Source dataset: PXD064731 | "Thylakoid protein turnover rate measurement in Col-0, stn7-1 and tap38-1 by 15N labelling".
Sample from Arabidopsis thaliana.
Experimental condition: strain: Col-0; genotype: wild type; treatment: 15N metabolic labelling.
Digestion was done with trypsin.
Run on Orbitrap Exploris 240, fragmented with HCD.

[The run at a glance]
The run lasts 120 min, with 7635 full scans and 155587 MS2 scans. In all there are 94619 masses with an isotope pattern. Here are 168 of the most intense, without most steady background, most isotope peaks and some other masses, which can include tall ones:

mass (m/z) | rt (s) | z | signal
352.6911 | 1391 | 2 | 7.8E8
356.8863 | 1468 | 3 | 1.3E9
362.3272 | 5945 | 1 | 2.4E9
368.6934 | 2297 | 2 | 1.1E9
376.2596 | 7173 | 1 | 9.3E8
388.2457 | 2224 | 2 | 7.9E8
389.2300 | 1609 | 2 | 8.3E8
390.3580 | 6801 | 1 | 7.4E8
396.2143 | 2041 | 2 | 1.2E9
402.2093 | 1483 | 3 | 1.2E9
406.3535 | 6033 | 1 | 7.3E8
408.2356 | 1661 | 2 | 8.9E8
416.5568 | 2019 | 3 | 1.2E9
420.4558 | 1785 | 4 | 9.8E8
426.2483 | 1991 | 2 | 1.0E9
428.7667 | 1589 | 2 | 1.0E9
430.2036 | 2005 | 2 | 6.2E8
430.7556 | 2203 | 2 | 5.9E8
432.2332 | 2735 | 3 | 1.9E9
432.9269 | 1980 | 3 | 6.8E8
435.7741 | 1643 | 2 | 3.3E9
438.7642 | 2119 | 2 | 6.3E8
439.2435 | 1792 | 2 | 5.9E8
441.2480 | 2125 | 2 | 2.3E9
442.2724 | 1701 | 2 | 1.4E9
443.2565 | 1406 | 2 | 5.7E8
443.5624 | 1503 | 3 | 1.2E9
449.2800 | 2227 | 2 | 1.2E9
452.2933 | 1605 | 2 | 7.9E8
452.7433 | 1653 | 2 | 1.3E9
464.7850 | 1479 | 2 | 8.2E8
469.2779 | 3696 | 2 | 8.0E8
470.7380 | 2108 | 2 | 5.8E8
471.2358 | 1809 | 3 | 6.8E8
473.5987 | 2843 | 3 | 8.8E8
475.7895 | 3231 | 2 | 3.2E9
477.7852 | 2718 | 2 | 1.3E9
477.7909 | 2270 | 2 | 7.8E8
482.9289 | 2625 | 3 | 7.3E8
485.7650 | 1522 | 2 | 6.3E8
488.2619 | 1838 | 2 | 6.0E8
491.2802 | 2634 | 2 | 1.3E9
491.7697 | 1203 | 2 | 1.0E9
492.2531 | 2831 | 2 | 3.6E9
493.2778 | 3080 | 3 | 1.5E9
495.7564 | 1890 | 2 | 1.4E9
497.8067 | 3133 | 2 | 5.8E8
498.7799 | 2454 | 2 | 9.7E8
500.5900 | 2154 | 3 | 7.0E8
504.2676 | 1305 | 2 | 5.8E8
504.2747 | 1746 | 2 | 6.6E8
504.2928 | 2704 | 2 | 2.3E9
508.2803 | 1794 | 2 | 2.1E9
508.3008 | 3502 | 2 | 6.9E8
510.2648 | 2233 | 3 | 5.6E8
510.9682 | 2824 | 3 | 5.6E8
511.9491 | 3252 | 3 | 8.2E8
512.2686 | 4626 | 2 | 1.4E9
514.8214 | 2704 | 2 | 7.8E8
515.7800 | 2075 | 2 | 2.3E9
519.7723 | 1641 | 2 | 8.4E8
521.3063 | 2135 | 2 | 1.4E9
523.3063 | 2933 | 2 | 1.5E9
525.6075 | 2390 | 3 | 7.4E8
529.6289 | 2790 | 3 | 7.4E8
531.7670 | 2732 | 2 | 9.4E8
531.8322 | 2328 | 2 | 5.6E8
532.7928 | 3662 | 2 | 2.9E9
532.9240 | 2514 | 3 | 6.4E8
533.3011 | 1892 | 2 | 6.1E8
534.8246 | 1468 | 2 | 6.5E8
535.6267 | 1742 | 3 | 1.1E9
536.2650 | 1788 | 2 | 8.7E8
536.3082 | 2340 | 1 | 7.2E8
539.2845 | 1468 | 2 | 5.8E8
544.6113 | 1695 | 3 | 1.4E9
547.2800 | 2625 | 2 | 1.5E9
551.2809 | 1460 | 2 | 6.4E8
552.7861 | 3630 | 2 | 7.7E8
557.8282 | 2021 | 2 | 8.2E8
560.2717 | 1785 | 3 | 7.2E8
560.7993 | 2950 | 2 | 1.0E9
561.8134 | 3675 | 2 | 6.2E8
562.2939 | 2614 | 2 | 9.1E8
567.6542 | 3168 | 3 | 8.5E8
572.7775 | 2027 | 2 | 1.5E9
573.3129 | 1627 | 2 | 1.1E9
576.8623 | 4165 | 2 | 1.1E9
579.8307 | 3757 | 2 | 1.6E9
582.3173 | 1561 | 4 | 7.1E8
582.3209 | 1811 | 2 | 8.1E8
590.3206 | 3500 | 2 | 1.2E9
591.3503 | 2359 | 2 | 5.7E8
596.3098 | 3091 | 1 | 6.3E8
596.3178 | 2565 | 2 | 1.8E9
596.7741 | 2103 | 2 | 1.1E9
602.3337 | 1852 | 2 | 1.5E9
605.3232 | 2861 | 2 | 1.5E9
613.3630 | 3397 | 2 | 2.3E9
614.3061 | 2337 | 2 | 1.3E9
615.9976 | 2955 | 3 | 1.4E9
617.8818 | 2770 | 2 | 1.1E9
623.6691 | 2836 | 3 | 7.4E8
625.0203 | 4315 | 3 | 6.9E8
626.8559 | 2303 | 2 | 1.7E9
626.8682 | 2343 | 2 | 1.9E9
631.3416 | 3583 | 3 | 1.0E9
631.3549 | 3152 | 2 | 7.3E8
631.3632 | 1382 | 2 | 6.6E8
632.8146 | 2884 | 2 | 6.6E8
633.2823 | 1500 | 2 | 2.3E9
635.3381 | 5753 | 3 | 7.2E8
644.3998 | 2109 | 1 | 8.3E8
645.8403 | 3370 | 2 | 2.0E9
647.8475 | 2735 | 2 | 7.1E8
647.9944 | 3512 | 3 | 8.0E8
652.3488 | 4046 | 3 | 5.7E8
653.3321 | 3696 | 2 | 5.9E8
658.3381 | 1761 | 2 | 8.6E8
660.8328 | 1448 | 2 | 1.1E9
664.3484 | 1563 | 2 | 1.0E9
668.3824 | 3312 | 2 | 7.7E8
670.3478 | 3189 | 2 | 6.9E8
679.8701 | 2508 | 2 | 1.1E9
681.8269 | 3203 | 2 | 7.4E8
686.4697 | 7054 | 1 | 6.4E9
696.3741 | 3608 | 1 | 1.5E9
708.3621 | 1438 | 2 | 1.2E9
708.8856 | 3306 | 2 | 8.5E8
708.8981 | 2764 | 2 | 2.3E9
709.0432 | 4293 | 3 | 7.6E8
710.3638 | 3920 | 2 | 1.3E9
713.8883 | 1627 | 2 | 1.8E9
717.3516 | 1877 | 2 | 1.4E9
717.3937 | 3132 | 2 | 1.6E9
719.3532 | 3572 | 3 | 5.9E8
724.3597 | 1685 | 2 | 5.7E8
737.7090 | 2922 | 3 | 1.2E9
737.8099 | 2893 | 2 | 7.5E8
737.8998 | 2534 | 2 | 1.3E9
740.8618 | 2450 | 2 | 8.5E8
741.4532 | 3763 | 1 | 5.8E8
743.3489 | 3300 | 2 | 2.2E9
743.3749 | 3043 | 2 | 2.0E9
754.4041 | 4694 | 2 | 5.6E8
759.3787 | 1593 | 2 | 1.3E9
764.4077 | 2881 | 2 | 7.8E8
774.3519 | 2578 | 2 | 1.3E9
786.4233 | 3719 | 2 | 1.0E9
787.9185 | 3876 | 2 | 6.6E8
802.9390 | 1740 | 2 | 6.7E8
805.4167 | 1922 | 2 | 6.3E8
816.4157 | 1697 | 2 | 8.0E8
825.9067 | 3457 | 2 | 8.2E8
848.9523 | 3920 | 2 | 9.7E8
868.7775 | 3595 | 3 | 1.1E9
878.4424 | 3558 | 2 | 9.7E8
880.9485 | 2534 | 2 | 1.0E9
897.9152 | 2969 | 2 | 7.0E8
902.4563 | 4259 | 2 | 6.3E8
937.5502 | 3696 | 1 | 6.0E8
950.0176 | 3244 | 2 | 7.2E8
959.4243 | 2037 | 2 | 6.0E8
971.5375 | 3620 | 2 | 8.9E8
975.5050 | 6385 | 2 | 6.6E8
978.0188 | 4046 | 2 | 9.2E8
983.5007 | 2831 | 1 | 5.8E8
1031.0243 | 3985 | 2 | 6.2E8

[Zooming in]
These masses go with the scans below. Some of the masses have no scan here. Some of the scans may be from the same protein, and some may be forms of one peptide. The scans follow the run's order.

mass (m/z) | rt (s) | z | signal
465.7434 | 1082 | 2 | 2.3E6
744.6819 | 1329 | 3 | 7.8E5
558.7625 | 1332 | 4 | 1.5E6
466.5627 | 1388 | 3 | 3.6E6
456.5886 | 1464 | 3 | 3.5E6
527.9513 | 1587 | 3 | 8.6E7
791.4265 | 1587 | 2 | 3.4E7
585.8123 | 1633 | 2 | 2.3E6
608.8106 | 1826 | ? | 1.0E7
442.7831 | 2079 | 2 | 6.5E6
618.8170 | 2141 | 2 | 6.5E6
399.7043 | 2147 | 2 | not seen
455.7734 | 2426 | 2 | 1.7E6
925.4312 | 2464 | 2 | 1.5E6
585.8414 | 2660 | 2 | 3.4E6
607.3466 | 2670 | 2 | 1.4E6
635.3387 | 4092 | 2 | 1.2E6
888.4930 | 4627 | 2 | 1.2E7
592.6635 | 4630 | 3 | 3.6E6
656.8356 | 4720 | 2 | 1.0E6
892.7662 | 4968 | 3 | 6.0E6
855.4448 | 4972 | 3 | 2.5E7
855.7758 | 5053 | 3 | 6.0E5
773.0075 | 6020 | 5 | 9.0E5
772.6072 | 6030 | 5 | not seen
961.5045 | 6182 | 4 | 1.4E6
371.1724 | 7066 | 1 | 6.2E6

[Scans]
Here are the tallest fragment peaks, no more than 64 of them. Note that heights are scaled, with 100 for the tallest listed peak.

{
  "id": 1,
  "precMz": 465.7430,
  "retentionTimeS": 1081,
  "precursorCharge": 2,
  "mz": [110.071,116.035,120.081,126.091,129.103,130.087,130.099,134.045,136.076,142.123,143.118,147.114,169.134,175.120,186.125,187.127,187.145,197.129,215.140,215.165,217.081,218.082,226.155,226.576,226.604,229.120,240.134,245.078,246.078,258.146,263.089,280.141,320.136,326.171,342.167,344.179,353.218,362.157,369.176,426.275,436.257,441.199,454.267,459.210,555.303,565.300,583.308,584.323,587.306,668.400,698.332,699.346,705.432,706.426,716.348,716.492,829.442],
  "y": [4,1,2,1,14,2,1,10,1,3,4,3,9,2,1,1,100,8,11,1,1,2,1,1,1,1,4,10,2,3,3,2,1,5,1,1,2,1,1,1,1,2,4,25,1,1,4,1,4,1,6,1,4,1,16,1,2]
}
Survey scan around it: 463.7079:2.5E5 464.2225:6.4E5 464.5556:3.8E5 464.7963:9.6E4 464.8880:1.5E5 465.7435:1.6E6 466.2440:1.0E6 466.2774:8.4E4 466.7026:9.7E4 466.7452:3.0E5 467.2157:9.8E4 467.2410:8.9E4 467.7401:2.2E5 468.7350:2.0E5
Proposed peptide: TIEKPVED
Confidence in the match: very high, 99%
Also possible: none found
From: Glutamine synthetase, chloroplastic/mitochondrial (GLN2, Q43127)
Fragment annotation: 116.035 = y1-H2O, 134.045 = y1, 187.145 = a2, 197.129 = b2-H2O, 215.140 = b2, 226.155 = int(KP), 229.120 = int(VE), 240.134 = int(EK-H2O), 245.078 = y2-H2O, 258.146 = int(EK), 263.089 = y2, 326.171 = b3-H2O, 344.179 = b3, 362.157 = y3, 441.199 = y4-H2O, 454.267 = b4-H2O, 459.210 = y4, 587.306 = y5, 668.400 = b6, 698.332 = y6-H2O, 716.348 = y6

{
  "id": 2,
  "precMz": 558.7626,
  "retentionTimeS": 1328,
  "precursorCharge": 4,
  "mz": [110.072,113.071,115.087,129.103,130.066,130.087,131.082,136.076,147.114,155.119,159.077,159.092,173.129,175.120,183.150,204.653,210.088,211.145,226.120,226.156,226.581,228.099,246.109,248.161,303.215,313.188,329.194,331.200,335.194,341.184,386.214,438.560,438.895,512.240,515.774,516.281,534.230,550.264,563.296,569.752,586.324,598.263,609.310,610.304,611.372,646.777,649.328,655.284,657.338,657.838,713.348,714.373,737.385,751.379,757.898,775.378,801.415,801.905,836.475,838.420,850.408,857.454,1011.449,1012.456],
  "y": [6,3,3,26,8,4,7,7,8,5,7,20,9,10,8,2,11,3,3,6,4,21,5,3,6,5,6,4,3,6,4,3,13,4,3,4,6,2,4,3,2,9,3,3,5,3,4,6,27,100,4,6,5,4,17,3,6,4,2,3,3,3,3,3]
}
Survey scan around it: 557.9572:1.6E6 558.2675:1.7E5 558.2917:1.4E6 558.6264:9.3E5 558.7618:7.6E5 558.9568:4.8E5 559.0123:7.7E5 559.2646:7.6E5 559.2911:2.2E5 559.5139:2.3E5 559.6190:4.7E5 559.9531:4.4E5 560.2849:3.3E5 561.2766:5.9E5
Proposed peptide: PKPIEGDWNGAGC(+57.02)HTNYSTK
Confidence in the match: very high, 99%
Also possible: none found
From: Glutamine synthetase, chloroplastic/mitochondrial (GLN2, Q43127)
Fragment annotation: 110.072 = imm H, 129.103 = y1-H2O, 130.087 = y1-NH3, 136.076 = imm Y, 147.114 = y1, 159.092 = y3-H2O++, 226.156 = b2, 248.161 = y2, 335.194 = y3, 534.230 = y9++, 569.752 = y10++, 598.263 = y11++, 646.777 = y12-NH3++, 655.284 = y12++, 713.348 = y6, 737.385 = b7, 850.408 = y7

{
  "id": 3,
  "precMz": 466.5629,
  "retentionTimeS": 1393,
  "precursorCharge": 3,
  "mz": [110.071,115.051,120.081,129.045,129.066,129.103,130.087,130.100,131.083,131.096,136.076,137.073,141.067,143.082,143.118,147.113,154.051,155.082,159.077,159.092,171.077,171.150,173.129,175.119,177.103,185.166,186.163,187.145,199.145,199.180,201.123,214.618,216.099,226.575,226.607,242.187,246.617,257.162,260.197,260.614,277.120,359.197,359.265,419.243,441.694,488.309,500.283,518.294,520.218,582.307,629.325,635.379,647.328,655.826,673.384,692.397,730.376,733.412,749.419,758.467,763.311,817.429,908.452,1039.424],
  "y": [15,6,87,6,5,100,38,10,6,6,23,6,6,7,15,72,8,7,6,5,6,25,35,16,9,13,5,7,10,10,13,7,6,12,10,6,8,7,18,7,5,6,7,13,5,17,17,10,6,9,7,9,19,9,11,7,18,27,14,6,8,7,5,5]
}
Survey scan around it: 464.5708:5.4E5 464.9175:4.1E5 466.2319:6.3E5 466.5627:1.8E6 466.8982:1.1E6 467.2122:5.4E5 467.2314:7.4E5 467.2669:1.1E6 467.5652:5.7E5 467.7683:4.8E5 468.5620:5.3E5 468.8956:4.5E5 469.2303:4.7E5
Proposed peptide: SM(+15.99)REEGGFEVIK
Confidence in the match: very high, 99%
Also possible: none found
From: Glutamine synthetase, chloroplastic/mitochondrial (GLN2, Q43127)
Fragment annotation: 120.081 = imm F, 129.103 = y1-H2O, 130.087 = y1-NH3, 147.113 = y1, 171.077 = b2-CH4SO, 242.187 = y2-H2O, 260.197 = y2, 260.614 = b4++, 359.265 = y3, 488.309 = y4, 520.218 = b4, 582.307 = y10++, 635.379 = y5, 655.826 = y11++, 692.397 = y6, 749.419 = y7, 763.311 = b7, 1039.424 = b9

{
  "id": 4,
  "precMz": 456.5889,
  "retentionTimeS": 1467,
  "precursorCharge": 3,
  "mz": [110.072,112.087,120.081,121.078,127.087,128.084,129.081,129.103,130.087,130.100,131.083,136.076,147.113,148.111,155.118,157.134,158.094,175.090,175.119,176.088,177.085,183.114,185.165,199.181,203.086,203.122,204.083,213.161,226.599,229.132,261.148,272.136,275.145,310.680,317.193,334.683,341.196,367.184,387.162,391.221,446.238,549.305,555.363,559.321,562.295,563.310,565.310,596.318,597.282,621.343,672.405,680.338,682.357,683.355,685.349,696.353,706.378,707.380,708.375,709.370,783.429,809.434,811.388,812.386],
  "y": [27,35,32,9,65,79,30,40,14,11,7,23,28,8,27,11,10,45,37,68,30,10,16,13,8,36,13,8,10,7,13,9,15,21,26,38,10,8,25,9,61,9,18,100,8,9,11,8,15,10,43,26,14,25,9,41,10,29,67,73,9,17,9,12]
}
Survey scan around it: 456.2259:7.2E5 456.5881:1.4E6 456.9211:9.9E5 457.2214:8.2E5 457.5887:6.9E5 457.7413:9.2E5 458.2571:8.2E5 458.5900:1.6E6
Proposed peptide: HKAEMVILEAAR
Confidence in the match: very high, 98%
Also possible: none found
From: Coatomer subunit gamma (At4g34450, Q0WW26)
Fragment annotation: 110.072 = imm H, 112.087 = imm R-NH3, 158.094 = y1-NH3, 175.119 = y1, 229.132 = y2-NH3, 317.193 = y3, 446.238 = y4, 559.321 = y5, 597.282 = b5, 672.405 = y6, 696.353 = b6, 809.434 = b7

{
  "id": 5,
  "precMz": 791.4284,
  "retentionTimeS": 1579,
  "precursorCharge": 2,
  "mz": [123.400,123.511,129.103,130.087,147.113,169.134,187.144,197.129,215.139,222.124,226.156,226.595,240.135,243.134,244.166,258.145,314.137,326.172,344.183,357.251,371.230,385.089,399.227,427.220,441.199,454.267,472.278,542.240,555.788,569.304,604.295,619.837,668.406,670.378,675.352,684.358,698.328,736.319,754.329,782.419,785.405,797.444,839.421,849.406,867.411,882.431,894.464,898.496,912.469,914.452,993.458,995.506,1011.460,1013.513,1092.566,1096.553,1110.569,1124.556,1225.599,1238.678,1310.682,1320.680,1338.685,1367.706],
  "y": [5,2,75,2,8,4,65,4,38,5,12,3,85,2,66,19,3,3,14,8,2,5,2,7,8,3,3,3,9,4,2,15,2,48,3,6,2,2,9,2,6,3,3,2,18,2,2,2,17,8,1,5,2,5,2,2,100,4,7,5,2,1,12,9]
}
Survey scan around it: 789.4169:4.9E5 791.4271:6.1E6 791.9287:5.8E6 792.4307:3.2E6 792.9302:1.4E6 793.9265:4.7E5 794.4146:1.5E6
Against scan 1, this peptide measures about 651.37 Da heavier. Recurring here: that scan's b2, b3 and b6. Moved by the same mass: scan 1's y1 to 785.405 (y7 here), y2 to 914.452 (y8 here), y3 to 1013.513 (y9 here), y4 to 1110.569 (y10 here), y5 to 1238.678 (y11 here).
Proposed peptide: TIEKPVEDPSELPK
Confidence in the match: very high, 99%
Also possible: none found
From: Glutamine synthetase, chloroplastic/mitochondrial (GLN2, Q43127)
Fragment annotation: 129.103 = y1-H2O, 130.087 = y1-NH3, 147.113 = y1, 187.144 = a2, 197.129 = b2-H2O, 215.139 = b2, 226.156 = y2-H2O, 240.135 = int(EK-H2O), 243.134 = int(IE), 244.166 = y2, 258.145 = int(EK), 314.137 = int(PSE), 326.172 = b3-H2O, 344.183 = b3, 357.251 = y3, 371.230 = int(IEK), 399.227 = b7++, 427.220 = int(PSEL), 441.199 = int(PVED), 454.267 = b4-H2O, 472.278 = b4, 555.788 = y10++, 604.295 = b11-H2O++, 619.837 = y11++, 668.406 = b6, 670.378 = y6, 675.352 = y12-H2O++, 684.358 = y12++, 782.419 = p-H2O++, 785.405 = y7, 797.444 = b7, 894.464 = b8-H2O, 912.469 = b8, 914.452 = y8, 995.506 = y9-H2O, 1013.513 = y9, 1092.566 = y10-H2O, 1096.553 = b10, 1110.569 = y10, 1225.599 = b11, 1238.678 = y11, 1310.682 = a12, 1320.680 = b12-H2O, 1338.685 = b12, 1367.706 = y12

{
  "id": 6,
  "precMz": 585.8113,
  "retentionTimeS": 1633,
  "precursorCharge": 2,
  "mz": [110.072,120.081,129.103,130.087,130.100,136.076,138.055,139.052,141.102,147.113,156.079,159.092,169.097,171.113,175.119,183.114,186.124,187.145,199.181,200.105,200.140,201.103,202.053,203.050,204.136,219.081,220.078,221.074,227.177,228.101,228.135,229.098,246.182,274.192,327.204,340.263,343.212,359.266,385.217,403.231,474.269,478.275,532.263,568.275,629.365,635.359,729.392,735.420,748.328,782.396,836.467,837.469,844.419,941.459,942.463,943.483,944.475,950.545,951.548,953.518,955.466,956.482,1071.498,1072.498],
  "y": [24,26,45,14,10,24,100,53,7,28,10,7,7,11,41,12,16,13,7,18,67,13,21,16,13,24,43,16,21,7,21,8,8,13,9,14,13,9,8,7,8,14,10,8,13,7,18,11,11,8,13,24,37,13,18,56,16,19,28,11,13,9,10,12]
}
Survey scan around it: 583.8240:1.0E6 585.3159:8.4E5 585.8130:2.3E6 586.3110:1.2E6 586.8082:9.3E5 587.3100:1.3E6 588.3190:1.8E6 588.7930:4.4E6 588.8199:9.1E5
Proposed peptide: NLVDSEAVPAR
Confidence in the match: very high, 99%
Also possible: none found
From: hypothetical protein (AT9943_LOCUS15482, A0A7G2EWY0)
Fragment annotation: 175.119 = y1, 200.140 = a2, 228.135 = b2, 327.204 = b3, 343.212 = y3, 729.392 = y7, 844.419 = y8, 943.483 = y9

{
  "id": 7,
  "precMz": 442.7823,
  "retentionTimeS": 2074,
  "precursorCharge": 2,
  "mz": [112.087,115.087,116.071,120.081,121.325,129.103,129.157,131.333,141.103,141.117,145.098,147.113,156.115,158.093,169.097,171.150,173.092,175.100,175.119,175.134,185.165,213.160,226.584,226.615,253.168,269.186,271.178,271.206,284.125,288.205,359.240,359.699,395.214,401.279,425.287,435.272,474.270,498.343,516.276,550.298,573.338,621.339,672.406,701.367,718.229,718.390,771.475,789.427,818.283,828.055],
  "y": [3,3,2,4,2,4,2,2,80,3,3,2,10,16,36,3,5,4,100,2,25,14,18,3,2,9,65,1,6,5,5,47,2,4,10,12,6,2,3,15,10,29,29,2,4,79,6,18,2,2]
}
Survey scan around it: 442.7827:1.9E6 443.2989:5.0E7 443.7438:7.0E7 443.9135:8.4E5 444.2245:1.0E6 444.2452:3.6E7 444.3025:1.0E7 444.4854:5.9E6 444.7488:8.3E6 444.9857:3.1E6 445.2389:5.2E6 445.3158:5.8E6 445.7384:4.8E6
Proposed peptide: IVVVDAIR
Confidence in the match: very high, 98%
Also possible: none found
From: Coatomer subunit gamma (At4g34450, Q0WW26)
Fragment annotation: 112.087 = imm R-NH3, 158.093 = y1-NH3, 175.119 = y1, 185.165 = a2, 213.160 = b2, 271.178 = y2-NH3, 288.205 = y2, 359.240 = y3, 474.270 = y4, 573.338 = y5, 672.406 = y6, 771.475 = y7

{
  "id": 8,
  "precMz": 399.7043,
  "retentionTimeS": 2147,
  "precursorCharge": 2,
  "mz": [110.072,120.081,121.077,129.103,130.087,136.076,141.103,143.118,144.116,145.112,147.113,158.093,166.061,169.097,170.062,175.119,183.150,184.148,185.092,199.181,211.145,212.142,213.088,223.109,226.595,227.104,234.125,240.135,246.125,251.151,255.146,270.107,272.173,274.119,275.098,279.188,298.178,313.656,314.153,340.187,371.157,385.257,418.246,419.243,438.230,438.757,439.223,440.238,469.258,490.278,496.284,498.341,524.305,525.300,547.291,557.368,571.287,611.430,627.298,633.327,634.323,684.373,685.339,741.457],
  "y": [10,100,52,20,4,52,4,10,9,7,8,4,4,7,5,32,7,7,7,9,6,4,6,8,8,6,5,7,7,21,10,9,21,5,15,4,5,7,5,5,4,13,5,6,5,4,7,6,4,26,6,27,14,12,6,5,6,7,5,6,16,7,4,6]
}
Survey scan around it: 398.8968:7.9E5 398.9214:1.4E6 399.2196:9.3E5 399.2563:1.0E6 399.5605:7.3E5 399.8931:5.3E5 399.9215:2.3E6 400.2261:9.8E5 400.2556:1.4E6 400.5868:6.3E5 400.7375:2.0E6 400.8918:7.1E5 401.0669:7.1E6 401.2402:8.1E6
Proposed peptide: unknown

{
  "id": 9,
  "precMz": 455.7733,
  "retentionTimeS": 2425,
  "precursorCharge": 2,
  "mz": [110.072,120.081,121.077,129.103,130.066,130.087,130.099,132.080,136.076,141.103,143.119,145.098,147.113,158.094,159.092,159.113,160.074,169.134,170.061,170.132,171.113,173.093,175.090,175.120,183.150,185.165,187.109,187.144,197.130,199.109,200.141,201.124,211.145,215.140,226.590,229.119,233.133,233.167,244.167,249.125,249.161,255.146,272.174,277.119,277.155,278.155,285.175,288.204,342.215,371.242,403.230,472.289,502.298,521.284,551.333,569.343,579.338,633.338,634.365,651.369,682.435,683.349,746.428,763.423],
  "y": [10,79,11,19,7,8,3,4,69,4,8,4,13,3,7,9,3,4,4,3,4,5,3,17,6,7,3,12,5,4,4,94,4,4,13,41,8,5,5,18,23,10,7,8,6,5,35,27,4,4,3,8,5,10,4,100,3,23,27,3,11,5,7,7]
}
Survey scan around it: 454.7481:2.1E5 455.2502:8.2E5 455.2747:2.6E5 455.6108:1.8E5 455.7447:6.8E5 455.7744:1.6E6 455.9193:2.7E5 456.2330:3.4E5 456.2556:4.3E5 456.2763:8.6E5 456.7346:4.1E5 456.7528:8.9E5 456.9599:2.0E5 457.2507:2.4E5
Proposed peptide: DIIPTVPR
Confidence in the match: very high, 99%
Also possible: none found
From: hypothetical protein (AT9943_LOCUS15482, A0A7G2EWY0)
Fragment annotation: 158.094 = y1-NH3, 175.120 = y1, 201.124 = a2, 229.119 = b2, 255.146 = y2-NH3, 272.174 = y2, 285.175 = y5++, 371.242 = y3, 472.289 = y4, 551.333 = y5-H2O, 569.343 = y5

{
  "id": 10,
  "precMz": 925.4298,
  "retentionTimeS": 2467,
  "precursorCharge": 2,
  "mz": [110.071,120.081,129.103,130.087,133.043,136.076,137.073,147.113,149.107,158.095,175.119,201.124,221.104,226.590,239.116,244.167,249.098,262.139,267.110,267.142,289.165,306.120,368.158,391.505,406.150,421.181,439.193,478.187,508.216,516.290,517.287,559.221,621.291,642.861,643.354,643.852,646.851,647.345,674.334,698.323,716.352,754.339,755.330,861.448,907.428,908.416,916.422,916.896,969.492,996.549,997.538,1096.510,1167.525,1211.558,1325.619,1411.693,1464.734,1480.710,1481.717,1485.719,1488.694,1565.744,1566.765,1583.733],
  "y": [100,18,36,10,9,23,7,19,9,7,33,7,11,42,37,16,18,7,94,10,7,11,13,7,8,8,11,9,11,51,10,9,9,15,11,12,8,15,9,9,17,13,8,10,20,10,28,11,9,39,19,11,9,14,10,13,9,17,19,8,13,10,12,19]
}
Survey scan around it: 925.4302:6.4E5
Proposed peptide: HETASIDQFSW(+31.99)GVANR
Confidence in the match: high, 85%
Also possible: something else (very low, 15%)
From: Glutamine synthetase, chloroplastic/mitochondrial (GLN2, Q43127)
Fragment annotation: 110.071 = imm H, 120.081 = imm F, 158.095 = y1-NH3, 175.119 = y1, 201.124 = int(SI), 239.116 = a2, 249.098 = b2-H2O, 267.110 = b2, 289.165 = y2, 368.158 = b3, 421.181 = b4-H2O, 439.193 = b4, 508.216 = b5-H2O, 516.290 = y5, 621.291 = b6-H2O, 754.339 = b7, 916.422 = p-H2O++, 1096.510 = y9, 1211.558 = y10, 1565.744 = y14-H2O, 1583.733 = y14

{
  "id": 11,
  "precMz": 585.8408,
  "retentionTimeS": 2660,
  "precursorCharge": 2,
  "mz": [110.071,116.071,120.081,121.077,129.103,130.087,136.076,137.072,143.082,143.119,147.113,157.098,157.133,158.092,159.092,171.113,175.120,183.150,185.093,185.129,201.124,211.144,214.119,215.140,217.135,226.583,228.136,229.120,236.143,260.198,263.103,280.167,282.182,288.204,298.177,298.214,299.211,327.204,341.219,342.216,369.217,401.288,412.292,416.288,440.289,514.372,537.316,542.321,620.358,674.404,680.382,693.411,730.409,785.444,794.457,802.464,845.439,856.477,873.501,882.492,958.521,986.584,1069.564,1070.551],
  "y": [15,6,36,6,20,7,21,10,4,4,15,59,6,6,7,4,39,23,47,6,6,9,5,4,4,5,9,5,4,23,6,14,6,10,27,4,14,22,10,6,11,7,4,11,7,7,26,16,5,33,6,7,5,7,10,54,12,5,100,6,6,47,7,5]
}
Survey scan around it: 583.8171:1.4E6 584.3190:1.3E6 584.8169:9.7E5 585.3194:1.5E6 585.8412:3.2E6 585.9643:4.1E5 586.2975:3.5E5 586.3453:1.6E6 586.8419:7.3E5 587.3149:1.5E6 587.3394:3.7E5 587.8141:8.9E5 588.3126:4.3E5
Proposed peptide: SPLAQC(+57.02)LLIR
Confidence in the match: very high, 99%
Also possible: none found
From: Coatomer subunit gamma (At4g34450, Q0WW26)
Fragment annotation: 157.098 = a2, 157.133 = int(LA-CO), 158.092 = y1-NH3, 175.120 = y1, 183.150 = int(PL-CO), 185.093 = b2, 185.129 = int(LA), 211.144 = int(PL), 280.167 = b3-H2O, 282.182 = int(PLA), 288.204 = y2, 298.177 = b3, 341.219 = a4, 369.217 = b4, 401.288 = y3, 514.372 = y4, 542.321 = y9++, 674.404 = y5, 785.444 = y6-NH3, 802.464 = y6, 856.477 = y7-NH3, 873.501 = y7, 986.584 = y8

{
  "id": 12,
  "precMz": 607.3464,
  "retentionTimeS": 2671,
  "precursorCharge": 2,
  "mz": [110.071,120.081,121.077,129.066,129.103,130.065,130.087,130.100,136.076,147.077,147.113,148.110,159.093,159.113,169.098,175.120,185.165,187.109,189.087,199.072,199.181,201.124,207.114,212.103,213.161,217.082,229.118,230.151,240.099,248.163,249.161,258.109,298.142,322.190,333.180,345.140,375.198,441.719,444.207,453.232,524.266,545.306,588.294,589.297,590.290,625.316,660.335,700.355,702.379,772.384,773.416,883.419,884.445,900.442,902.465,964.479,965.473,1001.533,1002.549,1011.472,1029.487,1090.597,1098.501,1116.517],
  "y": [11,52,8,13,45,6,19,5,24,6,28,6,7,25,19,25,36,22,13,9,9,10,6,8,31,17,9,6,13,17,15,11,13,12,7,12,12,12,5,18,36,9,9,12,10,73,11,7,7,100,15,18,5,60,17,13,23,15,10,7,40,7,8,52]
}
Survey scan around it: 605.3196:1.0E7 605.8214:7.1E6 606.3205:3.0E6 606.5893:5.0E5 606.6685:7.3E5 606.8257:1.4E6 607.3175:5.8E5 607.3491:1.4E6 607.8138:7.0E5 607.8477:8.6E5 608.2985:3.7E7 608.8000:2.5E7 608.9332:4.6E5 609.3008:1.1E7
Proposed peptide: VLVELDGIGGGGK
Confidence in the match: very high, 99%
Also possible: none found
From: hypothetical protein (AT9943_LOCUS15482, A0A7G2EWY0)
Fragment annotation: 129.103 = y1-H2O, 130.087 = y1-NH3, 147.113 = y1, 185.165 = a2, 187.109 = y2-NH3, 213.161 = b2, 375.198 = y5, 545.306 = y7, 660.335 = y8, 773.416 = y9, 884.445 = y10-H2O, 902.465 = y10, 1001.533 = y11
Probably co-isolated: VSEQFTAMFR/2 at m/z 608.30, with 175.120 = y1, 322.190 = y2, 453.232 = y3, 524.266 = y4, 625.316 = y5, 772.384 = y6, 900.442 = y7, 1029.487 = y8, 1116.517 = y9

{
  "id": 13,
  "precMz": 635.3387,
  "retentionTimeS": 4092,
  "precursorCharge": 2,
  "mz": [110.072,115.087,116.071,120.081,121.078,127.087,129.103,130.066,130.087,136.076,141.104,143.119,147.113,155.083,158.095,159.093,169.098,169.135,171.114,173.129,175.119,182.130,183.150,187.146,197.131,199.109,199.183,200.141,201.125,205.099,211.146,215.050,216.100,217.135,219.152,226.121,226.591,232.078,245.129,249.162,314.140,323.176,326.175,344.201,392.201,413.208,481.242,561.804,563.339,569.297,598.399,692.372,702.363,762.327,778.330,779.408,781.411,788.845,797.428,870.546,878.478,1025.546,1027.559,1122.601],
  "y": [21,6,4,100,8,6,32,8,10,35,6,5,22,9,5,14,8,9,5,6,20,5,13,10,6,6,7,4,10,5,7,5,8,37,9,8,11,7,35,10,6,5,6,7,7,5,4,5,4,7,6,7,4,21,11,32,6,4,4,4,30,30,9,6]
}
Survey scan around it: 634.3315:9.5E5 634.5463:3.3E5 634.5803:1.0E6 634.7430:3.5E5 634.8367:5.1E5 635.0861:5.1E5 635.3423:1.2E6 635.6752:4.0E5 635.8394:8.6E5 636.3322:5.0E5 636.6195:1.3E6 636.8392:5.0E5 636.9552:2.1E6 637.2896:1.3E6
Proposed peptide: FPFVSEFLQR
Confidence in the match: very high, 99%
Also possible: none found
From: hypothetical protein (AT9943_LOCUS15482, A0A7G2EWY0)
Fragment annotation: 120.081 = imm F, 158.095 = y1-NH3, 175.119 = y1, 217.135 = a2, 245.129 = b2, 344.201 = int(PFV), 392.201 = b3, 561.804 = y9++, 692.372 = y5, 779.408 = y6, 878.478 = y7, 1025.546 = y8, 1122.601 = y9

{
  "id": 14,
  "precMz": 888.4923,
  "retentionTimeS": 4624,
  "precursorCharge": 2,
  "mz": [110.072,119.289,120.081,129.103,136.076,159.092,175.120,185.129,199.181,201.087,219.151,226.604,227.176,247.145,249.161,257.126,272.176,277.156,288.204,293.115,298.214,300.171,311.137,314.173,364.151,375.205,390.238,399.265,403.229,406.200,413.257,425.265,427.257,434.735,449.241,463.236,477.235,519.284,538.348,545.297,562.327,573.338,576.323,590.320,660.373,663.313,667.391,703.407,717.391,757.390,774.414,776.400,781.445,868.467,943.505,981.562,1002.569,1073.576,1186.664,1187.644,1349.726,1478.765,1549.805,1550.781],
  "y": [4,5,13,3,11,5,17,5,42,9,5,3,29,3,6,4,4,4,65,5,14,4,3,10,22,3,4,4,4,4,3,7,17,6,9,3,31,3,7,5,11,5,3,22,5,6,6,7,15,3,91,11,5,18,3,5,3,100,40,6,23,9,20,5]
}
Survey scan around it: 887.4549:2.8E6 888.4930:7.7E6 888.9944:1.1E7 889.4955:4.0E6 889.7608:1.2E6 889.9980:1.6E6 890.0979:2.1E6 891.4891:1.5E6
Proposed peptide: IIAEYIWIGGSGIDLR
Confidence in the match: very high, 99%
Also possible: none found
From: Glutamine synthetase, chloroplastic/mitochondrial (GLN2, Q43127)
Fragment annotation: 136.076 = imm Y, 159.092 = imm W, 175.120 = y1, 185.129 = int(IA), 199.181 = a2, 201.087 = int(AE), 227.176 = b2, 249.161 = int(YI-CO), 272.176 = int(IW-CO), 277.156 = int(YI), 288.204 = y2, 293.115 = int(EY), 298.214 = b3, 300.171 = int(IW), 314.173 = int(IAE), 364.151 = int(AEY), 399.265 = a4, 403.229 = y3, 406.200 = int(EYI), 413.257 = int(IWI), 427.257 = b4, 463.236 = int(YIW), 477.235 = int(IAEY), 562.327 = a5, 573.338 = y5, 576.323 = int(YIWI), 590.320 = b5, 660.373 = y6, 703.407 = b6, 717.391 = y7, 757.390 = y8-NH3, 774.414 = y8, 1002.569 = b8, 1073.576 = y10, 1186.664 = y11, 1349.726 = y12, 1478.765 = y13, 1549.805 = y14

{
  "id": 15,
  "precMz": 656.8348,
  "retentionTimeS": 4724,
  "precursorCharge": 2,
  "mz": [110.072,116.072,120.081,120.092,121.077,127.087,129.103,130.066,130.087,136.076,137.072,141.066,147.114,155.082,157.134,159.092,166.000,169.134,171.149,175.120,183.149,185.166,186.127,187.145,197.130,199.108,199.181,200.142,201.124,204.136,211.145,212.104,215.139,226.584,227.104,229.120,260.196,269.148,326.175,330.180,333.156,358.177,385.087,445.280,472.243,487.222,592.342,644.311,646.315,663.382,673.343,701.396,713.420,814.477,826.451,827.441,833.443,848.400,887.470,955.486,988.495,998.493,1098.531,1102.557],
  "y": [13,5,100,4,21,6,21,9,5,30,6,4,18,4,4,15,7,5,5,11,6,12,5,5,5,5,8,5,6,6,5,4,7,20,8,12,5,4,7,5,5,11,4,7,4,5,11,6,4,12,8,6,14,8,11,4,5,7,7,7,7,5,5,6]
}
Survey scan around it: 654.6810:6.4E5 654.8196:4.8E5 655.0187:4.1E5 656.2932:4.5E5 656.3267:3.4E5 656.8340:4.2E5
Proposed peptide: (-17.03)-QFVEYAFGQLK
Confidence in the match: very high, 99%
Also possible: none found
From: hypothetical protein (AT9943_LOCUS15482, A0A7G2EWY0)
Fragment annotation: 120.081 = imm F, 129.103 = y1-H2O, 130.087 = y1-NH3, 136.076 = imm Y, 147.114 = y1, 260.196 = y2, 330.180 = a3, 333.156 = int(FGQ), 358.177 = b3, 445.280 = y4, 487.222 = b4, 592.342 = y5, 663.382 = y6, 826.451 = y7, 955.486 = y8

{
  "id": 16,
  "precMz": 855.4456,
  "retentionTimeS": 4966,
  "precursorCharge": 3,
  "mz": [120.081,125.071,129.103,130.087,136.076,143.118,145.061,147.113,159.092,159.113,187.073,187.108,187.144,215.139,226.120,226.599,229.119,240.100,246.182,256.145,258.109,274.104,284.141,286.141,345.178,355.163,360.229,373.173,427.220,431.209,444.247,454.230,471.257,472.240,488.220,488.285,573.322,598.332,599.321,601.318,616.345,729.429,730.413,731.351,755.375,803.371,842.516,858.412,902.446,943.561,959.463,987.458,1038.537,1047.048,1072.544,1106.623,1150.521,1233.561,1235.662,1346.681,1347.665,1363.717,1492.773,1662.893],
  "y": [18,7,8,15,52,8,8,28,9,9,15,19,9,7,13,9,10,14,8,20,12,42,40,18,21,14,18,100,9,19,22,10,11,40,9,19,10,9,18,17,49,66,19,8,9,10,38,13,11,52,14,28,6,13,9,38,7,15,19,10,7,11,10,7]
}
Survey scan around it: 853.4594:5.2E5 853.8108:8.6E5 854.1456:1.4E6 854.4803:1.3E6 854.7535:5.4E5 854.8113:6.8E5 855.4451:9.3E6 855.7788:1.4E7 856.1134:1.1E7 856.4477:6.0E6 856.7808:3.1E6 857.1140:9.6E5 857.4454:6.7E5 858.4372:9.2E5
Proposed peptide: VSGEVPWFGIEQEYTLLQQNVK
Confidence in the match: very high, 99%
Also possible: none found
From: Glutamine synthetase, chloroplastic/mitochondrial (GLN2, Q43127)
Fragment annotation: 120.081 = imm F, 129.103 = y1-H2O, 130.087 = y1-NH3, 136.076 = imm Y, 145.061 = int(SG), 147.113 = y1, 159.092 = imm W, 159.113 = a2, 187.073 = int(GE), 187.108 = b2, 187.144 = int(TL-CO), 215.139 = int(TL), 226.120 = b3-H2O, 229.119 = int(EV), 240.100 = int(EQ-H2O), 246.182 = y2, 256.145 = int(PW-CO), 258.109 = int(EQ), 274.104 = int(SGE), 284.141 = int(PW), 286.141 = int(GEV), 345.178 = a4, 355.163 = b4-H2O, 360.229 = y3, 373.173 = b4, 431.209 = int(PWF), 444.247 = a5, 454.230 = b5-H2O, 471.257 = y4-NH3, 472.240 = b5, 488.285 = y4, 599.321 = y5-NH3, 601.318 = int(PWFGI), 616.345 = y5, 729.429 = y6, 755.375 = b7, 842.516 = y7, 902.446 = b8, 943.561 = y8, 959.463 = b9, 1038.537 = y17-NH3++, 1047.048 = y17++, 1072.544 = b10, 1106.623 = y9, 1235.662 = y10, 1346.681 = y11-NH3, 1363.717 = y11, 1492.773 = y12, 1662.893 = y14

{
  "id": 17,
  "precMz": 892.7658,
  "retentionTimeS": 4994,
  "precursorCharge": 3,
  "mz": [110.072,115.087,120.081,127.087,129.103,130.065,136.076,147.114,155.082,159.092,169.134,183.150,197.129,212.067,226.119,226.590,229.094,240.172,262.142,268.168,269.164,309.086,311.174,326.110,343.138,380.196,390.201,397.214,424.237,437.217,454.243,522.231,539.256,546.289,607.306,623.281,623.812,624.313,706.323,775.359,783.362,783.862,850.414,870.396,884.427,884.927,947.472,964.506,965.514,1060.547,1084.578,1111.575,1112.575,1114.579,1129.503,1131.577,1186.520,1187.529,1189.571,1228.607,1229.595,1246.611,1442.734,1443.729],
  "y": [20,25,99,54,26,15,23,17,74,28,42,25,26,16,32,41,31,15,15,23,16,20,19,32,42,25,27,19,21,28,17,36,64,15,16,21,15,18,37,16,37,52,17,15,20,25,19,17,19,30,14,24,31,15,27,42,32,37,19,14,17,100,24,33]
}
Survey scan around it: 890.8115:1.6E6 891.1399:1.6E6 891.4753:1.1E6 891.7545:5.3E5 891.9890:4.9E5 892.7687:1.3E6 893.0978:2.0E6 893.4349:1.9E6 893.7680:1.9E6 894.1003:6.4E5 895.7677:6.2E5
Proposed peptide: WPLGWPVGAFPGPQGPYYC(+57.02)GVGADK
Confidence in the match: high, 90%
Also possible: none found
From: Glutamine synthetase, chloroplastic/mitochondrial (GLN2, Q43127)
Fragment annotation: 120.081 = imm F, 129.103 = y1-H2O, 136.076 = imm Y, 147.114 = y1, 159.092 = imm W, 262.142 = y2, 268.168 = int(PLG), 380.196 = int(PGPQ), 390.201 = y4, 437.217 = int(PGPQG), 454.243 = b4, 546.289 = y6, 706.323 = y7, 783.362 = y15++, 783.862 = y15++ 13C, 964.506 = b9, 965.514 = b9 13C, 1111.575 = b10, 1112.575 = b10 13C, 1129.503 = y10, 1186.520 = y11, 1187.529 = y11 13C

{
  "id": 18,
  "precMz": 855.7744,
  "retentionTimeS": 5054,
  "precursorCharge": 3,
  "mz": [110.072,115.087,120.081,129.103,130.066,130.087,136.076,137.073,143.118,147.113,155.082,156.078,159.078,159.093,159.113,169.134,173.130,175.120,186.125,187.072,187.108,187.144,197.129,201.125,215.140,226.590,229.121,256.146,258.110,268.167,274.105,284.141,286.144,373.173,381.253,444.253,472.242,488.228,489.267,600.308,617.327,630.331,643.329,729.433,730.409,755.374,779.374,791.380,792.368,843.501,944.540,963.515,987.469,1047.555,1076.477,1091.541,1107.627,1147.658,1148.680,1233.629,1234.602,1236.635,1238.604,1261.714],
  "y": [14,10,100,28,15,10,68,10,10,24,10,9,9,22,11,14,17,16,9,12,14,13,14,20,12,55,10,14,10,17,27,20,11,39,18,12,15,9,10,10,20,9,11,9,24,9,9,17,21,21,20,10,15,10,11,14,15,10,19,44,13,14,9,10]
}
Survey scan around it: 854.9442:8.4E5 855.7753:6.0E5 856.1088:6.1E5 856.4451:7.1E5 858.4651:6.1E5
Compared with scan 16, this peptide measures about 0.99 Da heavier. Shared peaks include that scan's b2, b4, b5, b7 and y1. Moved by the same mass: that scan's y4 to 489.267, y5 to 617.327, y6 to 730.409, y7 to 843.501, y8 to 944.540.
Proposed peptide: VSGEVPWFGIEQEYTLLQQN(+0.98)VK
Confidence in the match: moderate, 65%
Also possible: VSGEVPWFGIEQEYTLLQQ(+0.98)NVK (very low, 35%)
From: Glutamine synthetase, chloroplastic/mitochondrial (GLN2, Q43127)
Fragment annotation under the best match: 120.081 = imm F, 129.103 = y1-H2O, 130.087 = y1-NH3, 136.076 = imm Y, 147.113 = y1, 159.078 = int(GE-CO), 159.093 = imm W, 159.113 = a2, 169.134 = int(VP-CO), 187.072 = int(GE), 187.108 = b2, 187.144 = int(TL-CO), 197.129 = int(VP), 201.125 = int(EV-CO), 215.140 = int(TL), 229.121 = int(EV), 256.146 = int(PW-CO), 258.110 = int(EQ), 274.105 = int(SGE), 284.141 = int(PW), 373.173 = b4, 472.242 = b5, 488.228 = int(PWFG), 489.267 = y4, 600.308 = y5-NH3, 617.327 = y5, 730.409 = y6, 755.374 = b7, 843.501 = y7, 944.540 = y8, 1233.629 = y21++, 1236.635 = y10

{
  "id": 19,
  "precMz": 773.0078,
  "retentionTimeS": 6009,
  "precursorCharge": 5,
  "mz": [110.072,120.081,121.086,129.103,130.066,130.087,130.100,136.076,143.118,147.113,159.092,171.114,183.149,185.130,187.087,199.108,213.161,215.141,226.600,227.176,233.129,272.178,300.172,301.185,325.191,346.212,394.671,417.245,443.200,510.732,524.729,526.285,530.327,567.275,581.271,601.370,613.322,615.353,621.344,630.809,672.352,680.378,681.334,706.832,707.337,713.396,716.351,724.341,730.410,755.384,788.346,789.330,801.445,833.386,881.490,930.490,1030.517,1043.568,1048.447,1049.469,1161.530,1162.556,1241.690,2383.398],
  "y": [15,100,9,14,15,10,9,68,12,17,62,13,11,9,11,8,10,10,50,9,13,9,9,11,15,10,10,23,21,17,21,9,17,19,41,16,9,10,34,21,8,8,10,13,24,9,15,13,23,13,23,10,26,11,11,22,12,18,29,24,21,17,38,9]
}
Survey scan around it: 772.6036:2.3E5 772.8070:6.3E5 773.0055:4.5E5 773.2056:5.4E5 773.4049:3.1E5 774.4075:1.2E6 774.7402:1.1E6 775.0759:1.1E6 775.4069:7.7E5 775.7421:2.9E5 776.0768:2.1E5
Proposed peptide: RPASNM(+15.99)DPYIVTSLLAETTLLWEPTLEAEALAAQK with an M+2 precursor
Confidence in the match: high, 85%
Also possible: something else (very low, 15%)
From: Glutamine synthetase, chloroplastic/mitochondrial (GLN2, Q43127)
Fragment annotation: 129.103 = y1-H2O, 130.087 = y1-NH3, 136.076 = imm Y, 147.113 = y1, 159.092 = imm W, 171.114 = int(PT-CO), 185.130 = int(LA), 199.108 = int(PT), 213.161 = int(IV), 215.141 = int(TL), 227.176 = int(LL), 272.178 = int(LW-CO), 300.172 = int(LW), 301.185 = y6++, 346.212 = y3, 394.671 = b7++, 417.245 = y4, 443.200 = b8++, 524.729 = b9++, 530.327 = y5, 581.271 = b10++, 601.370 = y6, 621.344 = y12++, 630.809 = b11++, 681.334 = b12++, 713.396 = y7-NH3, 724.341 = b7-CH4SO, 730.410 = y7, 788.346 = b7, 801.445 = y8, 930.490 = y9, 1030.517 = b19-NH3++, 1043.568 = y10, 1048.447 = b9, 1161.530 = b10, 1241.690 = y12

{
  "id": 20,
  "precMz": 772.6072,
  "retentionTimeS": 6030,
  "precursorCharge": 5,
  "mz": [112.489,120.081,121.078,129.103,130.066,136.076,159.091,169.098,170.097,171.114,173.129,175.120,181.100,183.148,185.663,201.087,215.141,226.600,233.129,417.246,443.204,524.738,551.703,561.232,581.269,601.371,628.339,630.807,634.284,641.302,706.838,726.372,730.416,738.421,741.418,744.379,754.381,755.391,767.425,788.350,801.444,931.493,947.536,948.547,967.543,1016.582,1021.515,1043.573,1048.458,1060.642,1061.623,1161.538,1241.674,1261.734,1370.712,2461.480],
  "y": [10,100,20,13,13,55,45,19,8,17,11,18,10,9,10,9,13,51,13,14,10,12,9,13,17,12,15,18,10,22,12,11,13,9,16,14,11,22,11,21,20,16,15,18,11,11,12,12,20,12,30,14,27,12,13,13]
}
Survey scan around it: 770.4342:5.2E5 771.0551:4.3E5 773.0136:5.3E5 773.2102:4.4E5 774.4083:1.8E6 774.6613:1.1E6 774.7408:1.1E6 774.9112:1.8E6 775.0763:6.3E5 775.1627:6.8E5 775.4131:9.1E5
Proposed peptide: RPASNM(+15.99)DPYIVTSLLAETTLLWEPTLEAEALAAQK
Confidence in the match: high, 90%
Also possible: none found
From: Glutamine synthetase, chloroplastic/mitochondrial (GLN2, Q43127)
Fragment annotation: 129.103 = y1-H2O, 136.076 = imm Y, 159.091 = imm W, 417.246 = y4, 443.204 = b8++, 524.738 = b9++, 581.269 = b10++, 601.371 = y6, 630.807 = b11++, 730.416 = y7, 788.350 = b7, 801.444 = y8, 1043.573 = y10, 1048.458 = b9, 1161.538 = b10, 1241.674 = y12, 1370.712 = y13

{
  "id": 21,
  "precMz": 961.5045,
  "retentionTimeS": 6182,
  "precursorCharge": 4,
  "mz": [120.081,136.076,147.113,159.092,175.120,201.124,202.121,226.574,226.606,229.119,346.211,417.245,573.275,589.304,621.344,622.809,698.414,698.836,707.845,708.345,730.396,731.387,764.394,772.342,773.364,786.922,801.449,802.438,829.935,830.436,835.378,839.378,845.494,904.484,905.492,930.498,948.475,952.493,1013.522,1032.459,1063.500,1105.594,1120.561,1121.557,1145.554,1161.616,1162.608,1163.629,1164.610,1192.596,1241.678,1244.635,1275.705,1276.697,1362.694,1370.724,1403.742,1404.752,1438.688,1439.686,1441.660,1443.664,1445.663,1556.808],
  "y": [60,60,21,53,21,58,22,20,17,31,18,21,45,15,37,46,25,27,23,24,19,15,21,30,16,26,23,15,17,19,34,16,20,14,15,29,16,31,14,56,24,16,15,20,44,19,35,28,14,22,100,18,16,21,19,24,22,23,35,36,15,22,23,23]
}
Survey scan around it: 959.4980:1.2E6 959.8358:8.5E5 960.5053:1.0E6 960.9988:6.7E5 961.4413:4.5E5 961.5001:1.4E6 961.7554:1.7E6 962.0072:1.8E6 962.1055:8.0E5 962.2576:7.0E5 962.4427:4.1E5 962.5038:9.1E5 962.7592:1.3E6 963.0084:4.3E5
Against scan 20, this peptide measures about 16.01 Da lighter. Shared peaks include scan 20's y4, y8, y12 and y13. Shifted by that mass, divided by the ion's charge: that scan's b7 to 772.342, b9 to 1032.459, b10++ to 573.275, b11++ to 622.809.
Proposed peptide: RPASNMDPYIVTSLLAETTLLWEPTLEAEALAAQK
Confidence in the match: high, 90%
Also possible: none found
From: Glutamine synthetase, chloroplastic/mitochondrial (GLN2, Q43127)
Fragment annotation: 136.076 = imm Y, 147.113 = y1, 159.092 = imm W, 201.124 = int(VT), 346.211 = y3, 417.245 = y4, 573.275 = b10++, 621.344 = y12++, 622.809 = b11++, 707.845 = b13-H2O++, 708.345 = b13-NH3++, 764.394 = b14-H2O++, 772.342 = b7, 801.449 = y8, 829.935 = b15++, 830.436 = b15++ 13C, 930.498 = y9, 1032.459 = b9, 1145.554 = b10, 1241.678 = y12, 1370.724 = y13, 1556.808 = y14

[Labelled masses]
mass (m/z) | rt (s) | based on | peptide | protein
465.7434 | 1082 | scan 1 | TIEKPVED | GLN2
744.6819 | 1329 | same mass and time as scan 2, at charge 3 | PKPIEGDWNGAGC(+57.02)HTNYSTK | GLN2
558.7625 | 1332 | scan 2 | PKPIEGDWNGAGC(+57.02)HTNYSTK | GLN2
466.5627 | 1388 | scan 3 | SM(+15.99)REEGGFEVIK | GLN2
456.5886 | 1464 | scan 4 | HKAEMVILEAAR | At4g34450
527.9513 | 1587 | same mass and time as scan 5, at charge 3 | TIEKPVEDPSELPK | GLN2
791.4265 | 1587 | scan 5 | TIEKPVEDPSELPK | GLN2
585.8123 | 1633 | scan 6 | NLVDSEAVPAR | hypothetical protein (A0A7G2EWY0)
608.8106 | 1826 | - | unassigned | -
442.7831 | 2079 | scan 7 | IVVVDAIR | At4g34450
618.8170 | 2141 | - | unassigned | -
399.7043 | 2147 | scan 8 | unassigned | -
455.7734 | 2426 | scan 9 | DIIPTVPR | hypothetical protein (A0A7G2EWY0)
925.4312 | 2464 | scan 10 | HETASIDQFSW(+31.99)GVANR | GLN2
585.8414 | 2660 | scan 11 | SPLAQC(+57.02)LLIR | At4g34450
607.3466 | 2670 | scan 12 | VLVELDGIGGGGK | hypothetical protein (A0A7G2EWY0)
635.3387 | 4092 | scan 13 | FPFVSEFLQR | hypothetical protein (A0A7G2EWY0)
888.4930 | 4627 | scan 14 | IIAEYIWIGGSGIDLR | GLN2
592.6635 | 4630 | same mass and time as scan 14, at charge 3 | IIAEYIWIGGSGIDLR | GLN2
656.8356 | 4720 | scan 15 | (-17.03)-QFVEYAFGQLK | hypothetical protein (A0A7G2EWY0)
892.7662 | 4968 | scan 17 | WPLGWPVGAFPGPQGPYYC(+57.02)GVGADK | GLN2
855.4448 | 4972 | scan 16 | VSGEVPWFGIEQEYTLLQQNVK | GLN2
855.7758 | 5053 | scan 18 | VSGEVPWFGIEQEYTLLQQN(+0.98)VK (site uncertain) | GLN2
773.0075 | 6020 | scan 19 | RPASNM(+15.99)DPYIVTSLLAETTLLWEPTLEAEALAAQK with an M+2 precursor | GLN2
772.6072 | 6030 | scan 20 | RPASNM(+15.99)DPYIVTSLLAETTLLWEPTLEAEALAAQK | GLN2
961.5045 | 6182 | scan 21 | RPASNMDPYIVTSLLAETTLLWEPTLEAEALAAQK | GLN2
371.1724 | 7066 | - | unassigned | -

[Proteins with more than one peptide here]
- Scans 1, 2, 3, 5, 10, 14, 16, 17, 18, 19, 20 and 21: 9 peptides of Glutamine synthetase, chloroplastic/mitochondrial (GLN2, Q43127). These scans cover residues 77-92, 97-110, 177-223, 294-325, 354-369 and 391-425 of its 430 residues.
- Scans 4, 7 and 11: 3 peptides of Coatomer subunit gamma (At4g34450, Q0WW26). These scans cover residues 227-236, 266-277 and 382-389 of its 886 residues.
- Scans 6, 9, 12, 13 and 15: 5 peptides of hypothetical protein (AT9943_LOCUS15482, A0A7G2EWY0). These scans cover residues 215-227, 249-258, 280-301 and 734-741 of its 875 residues.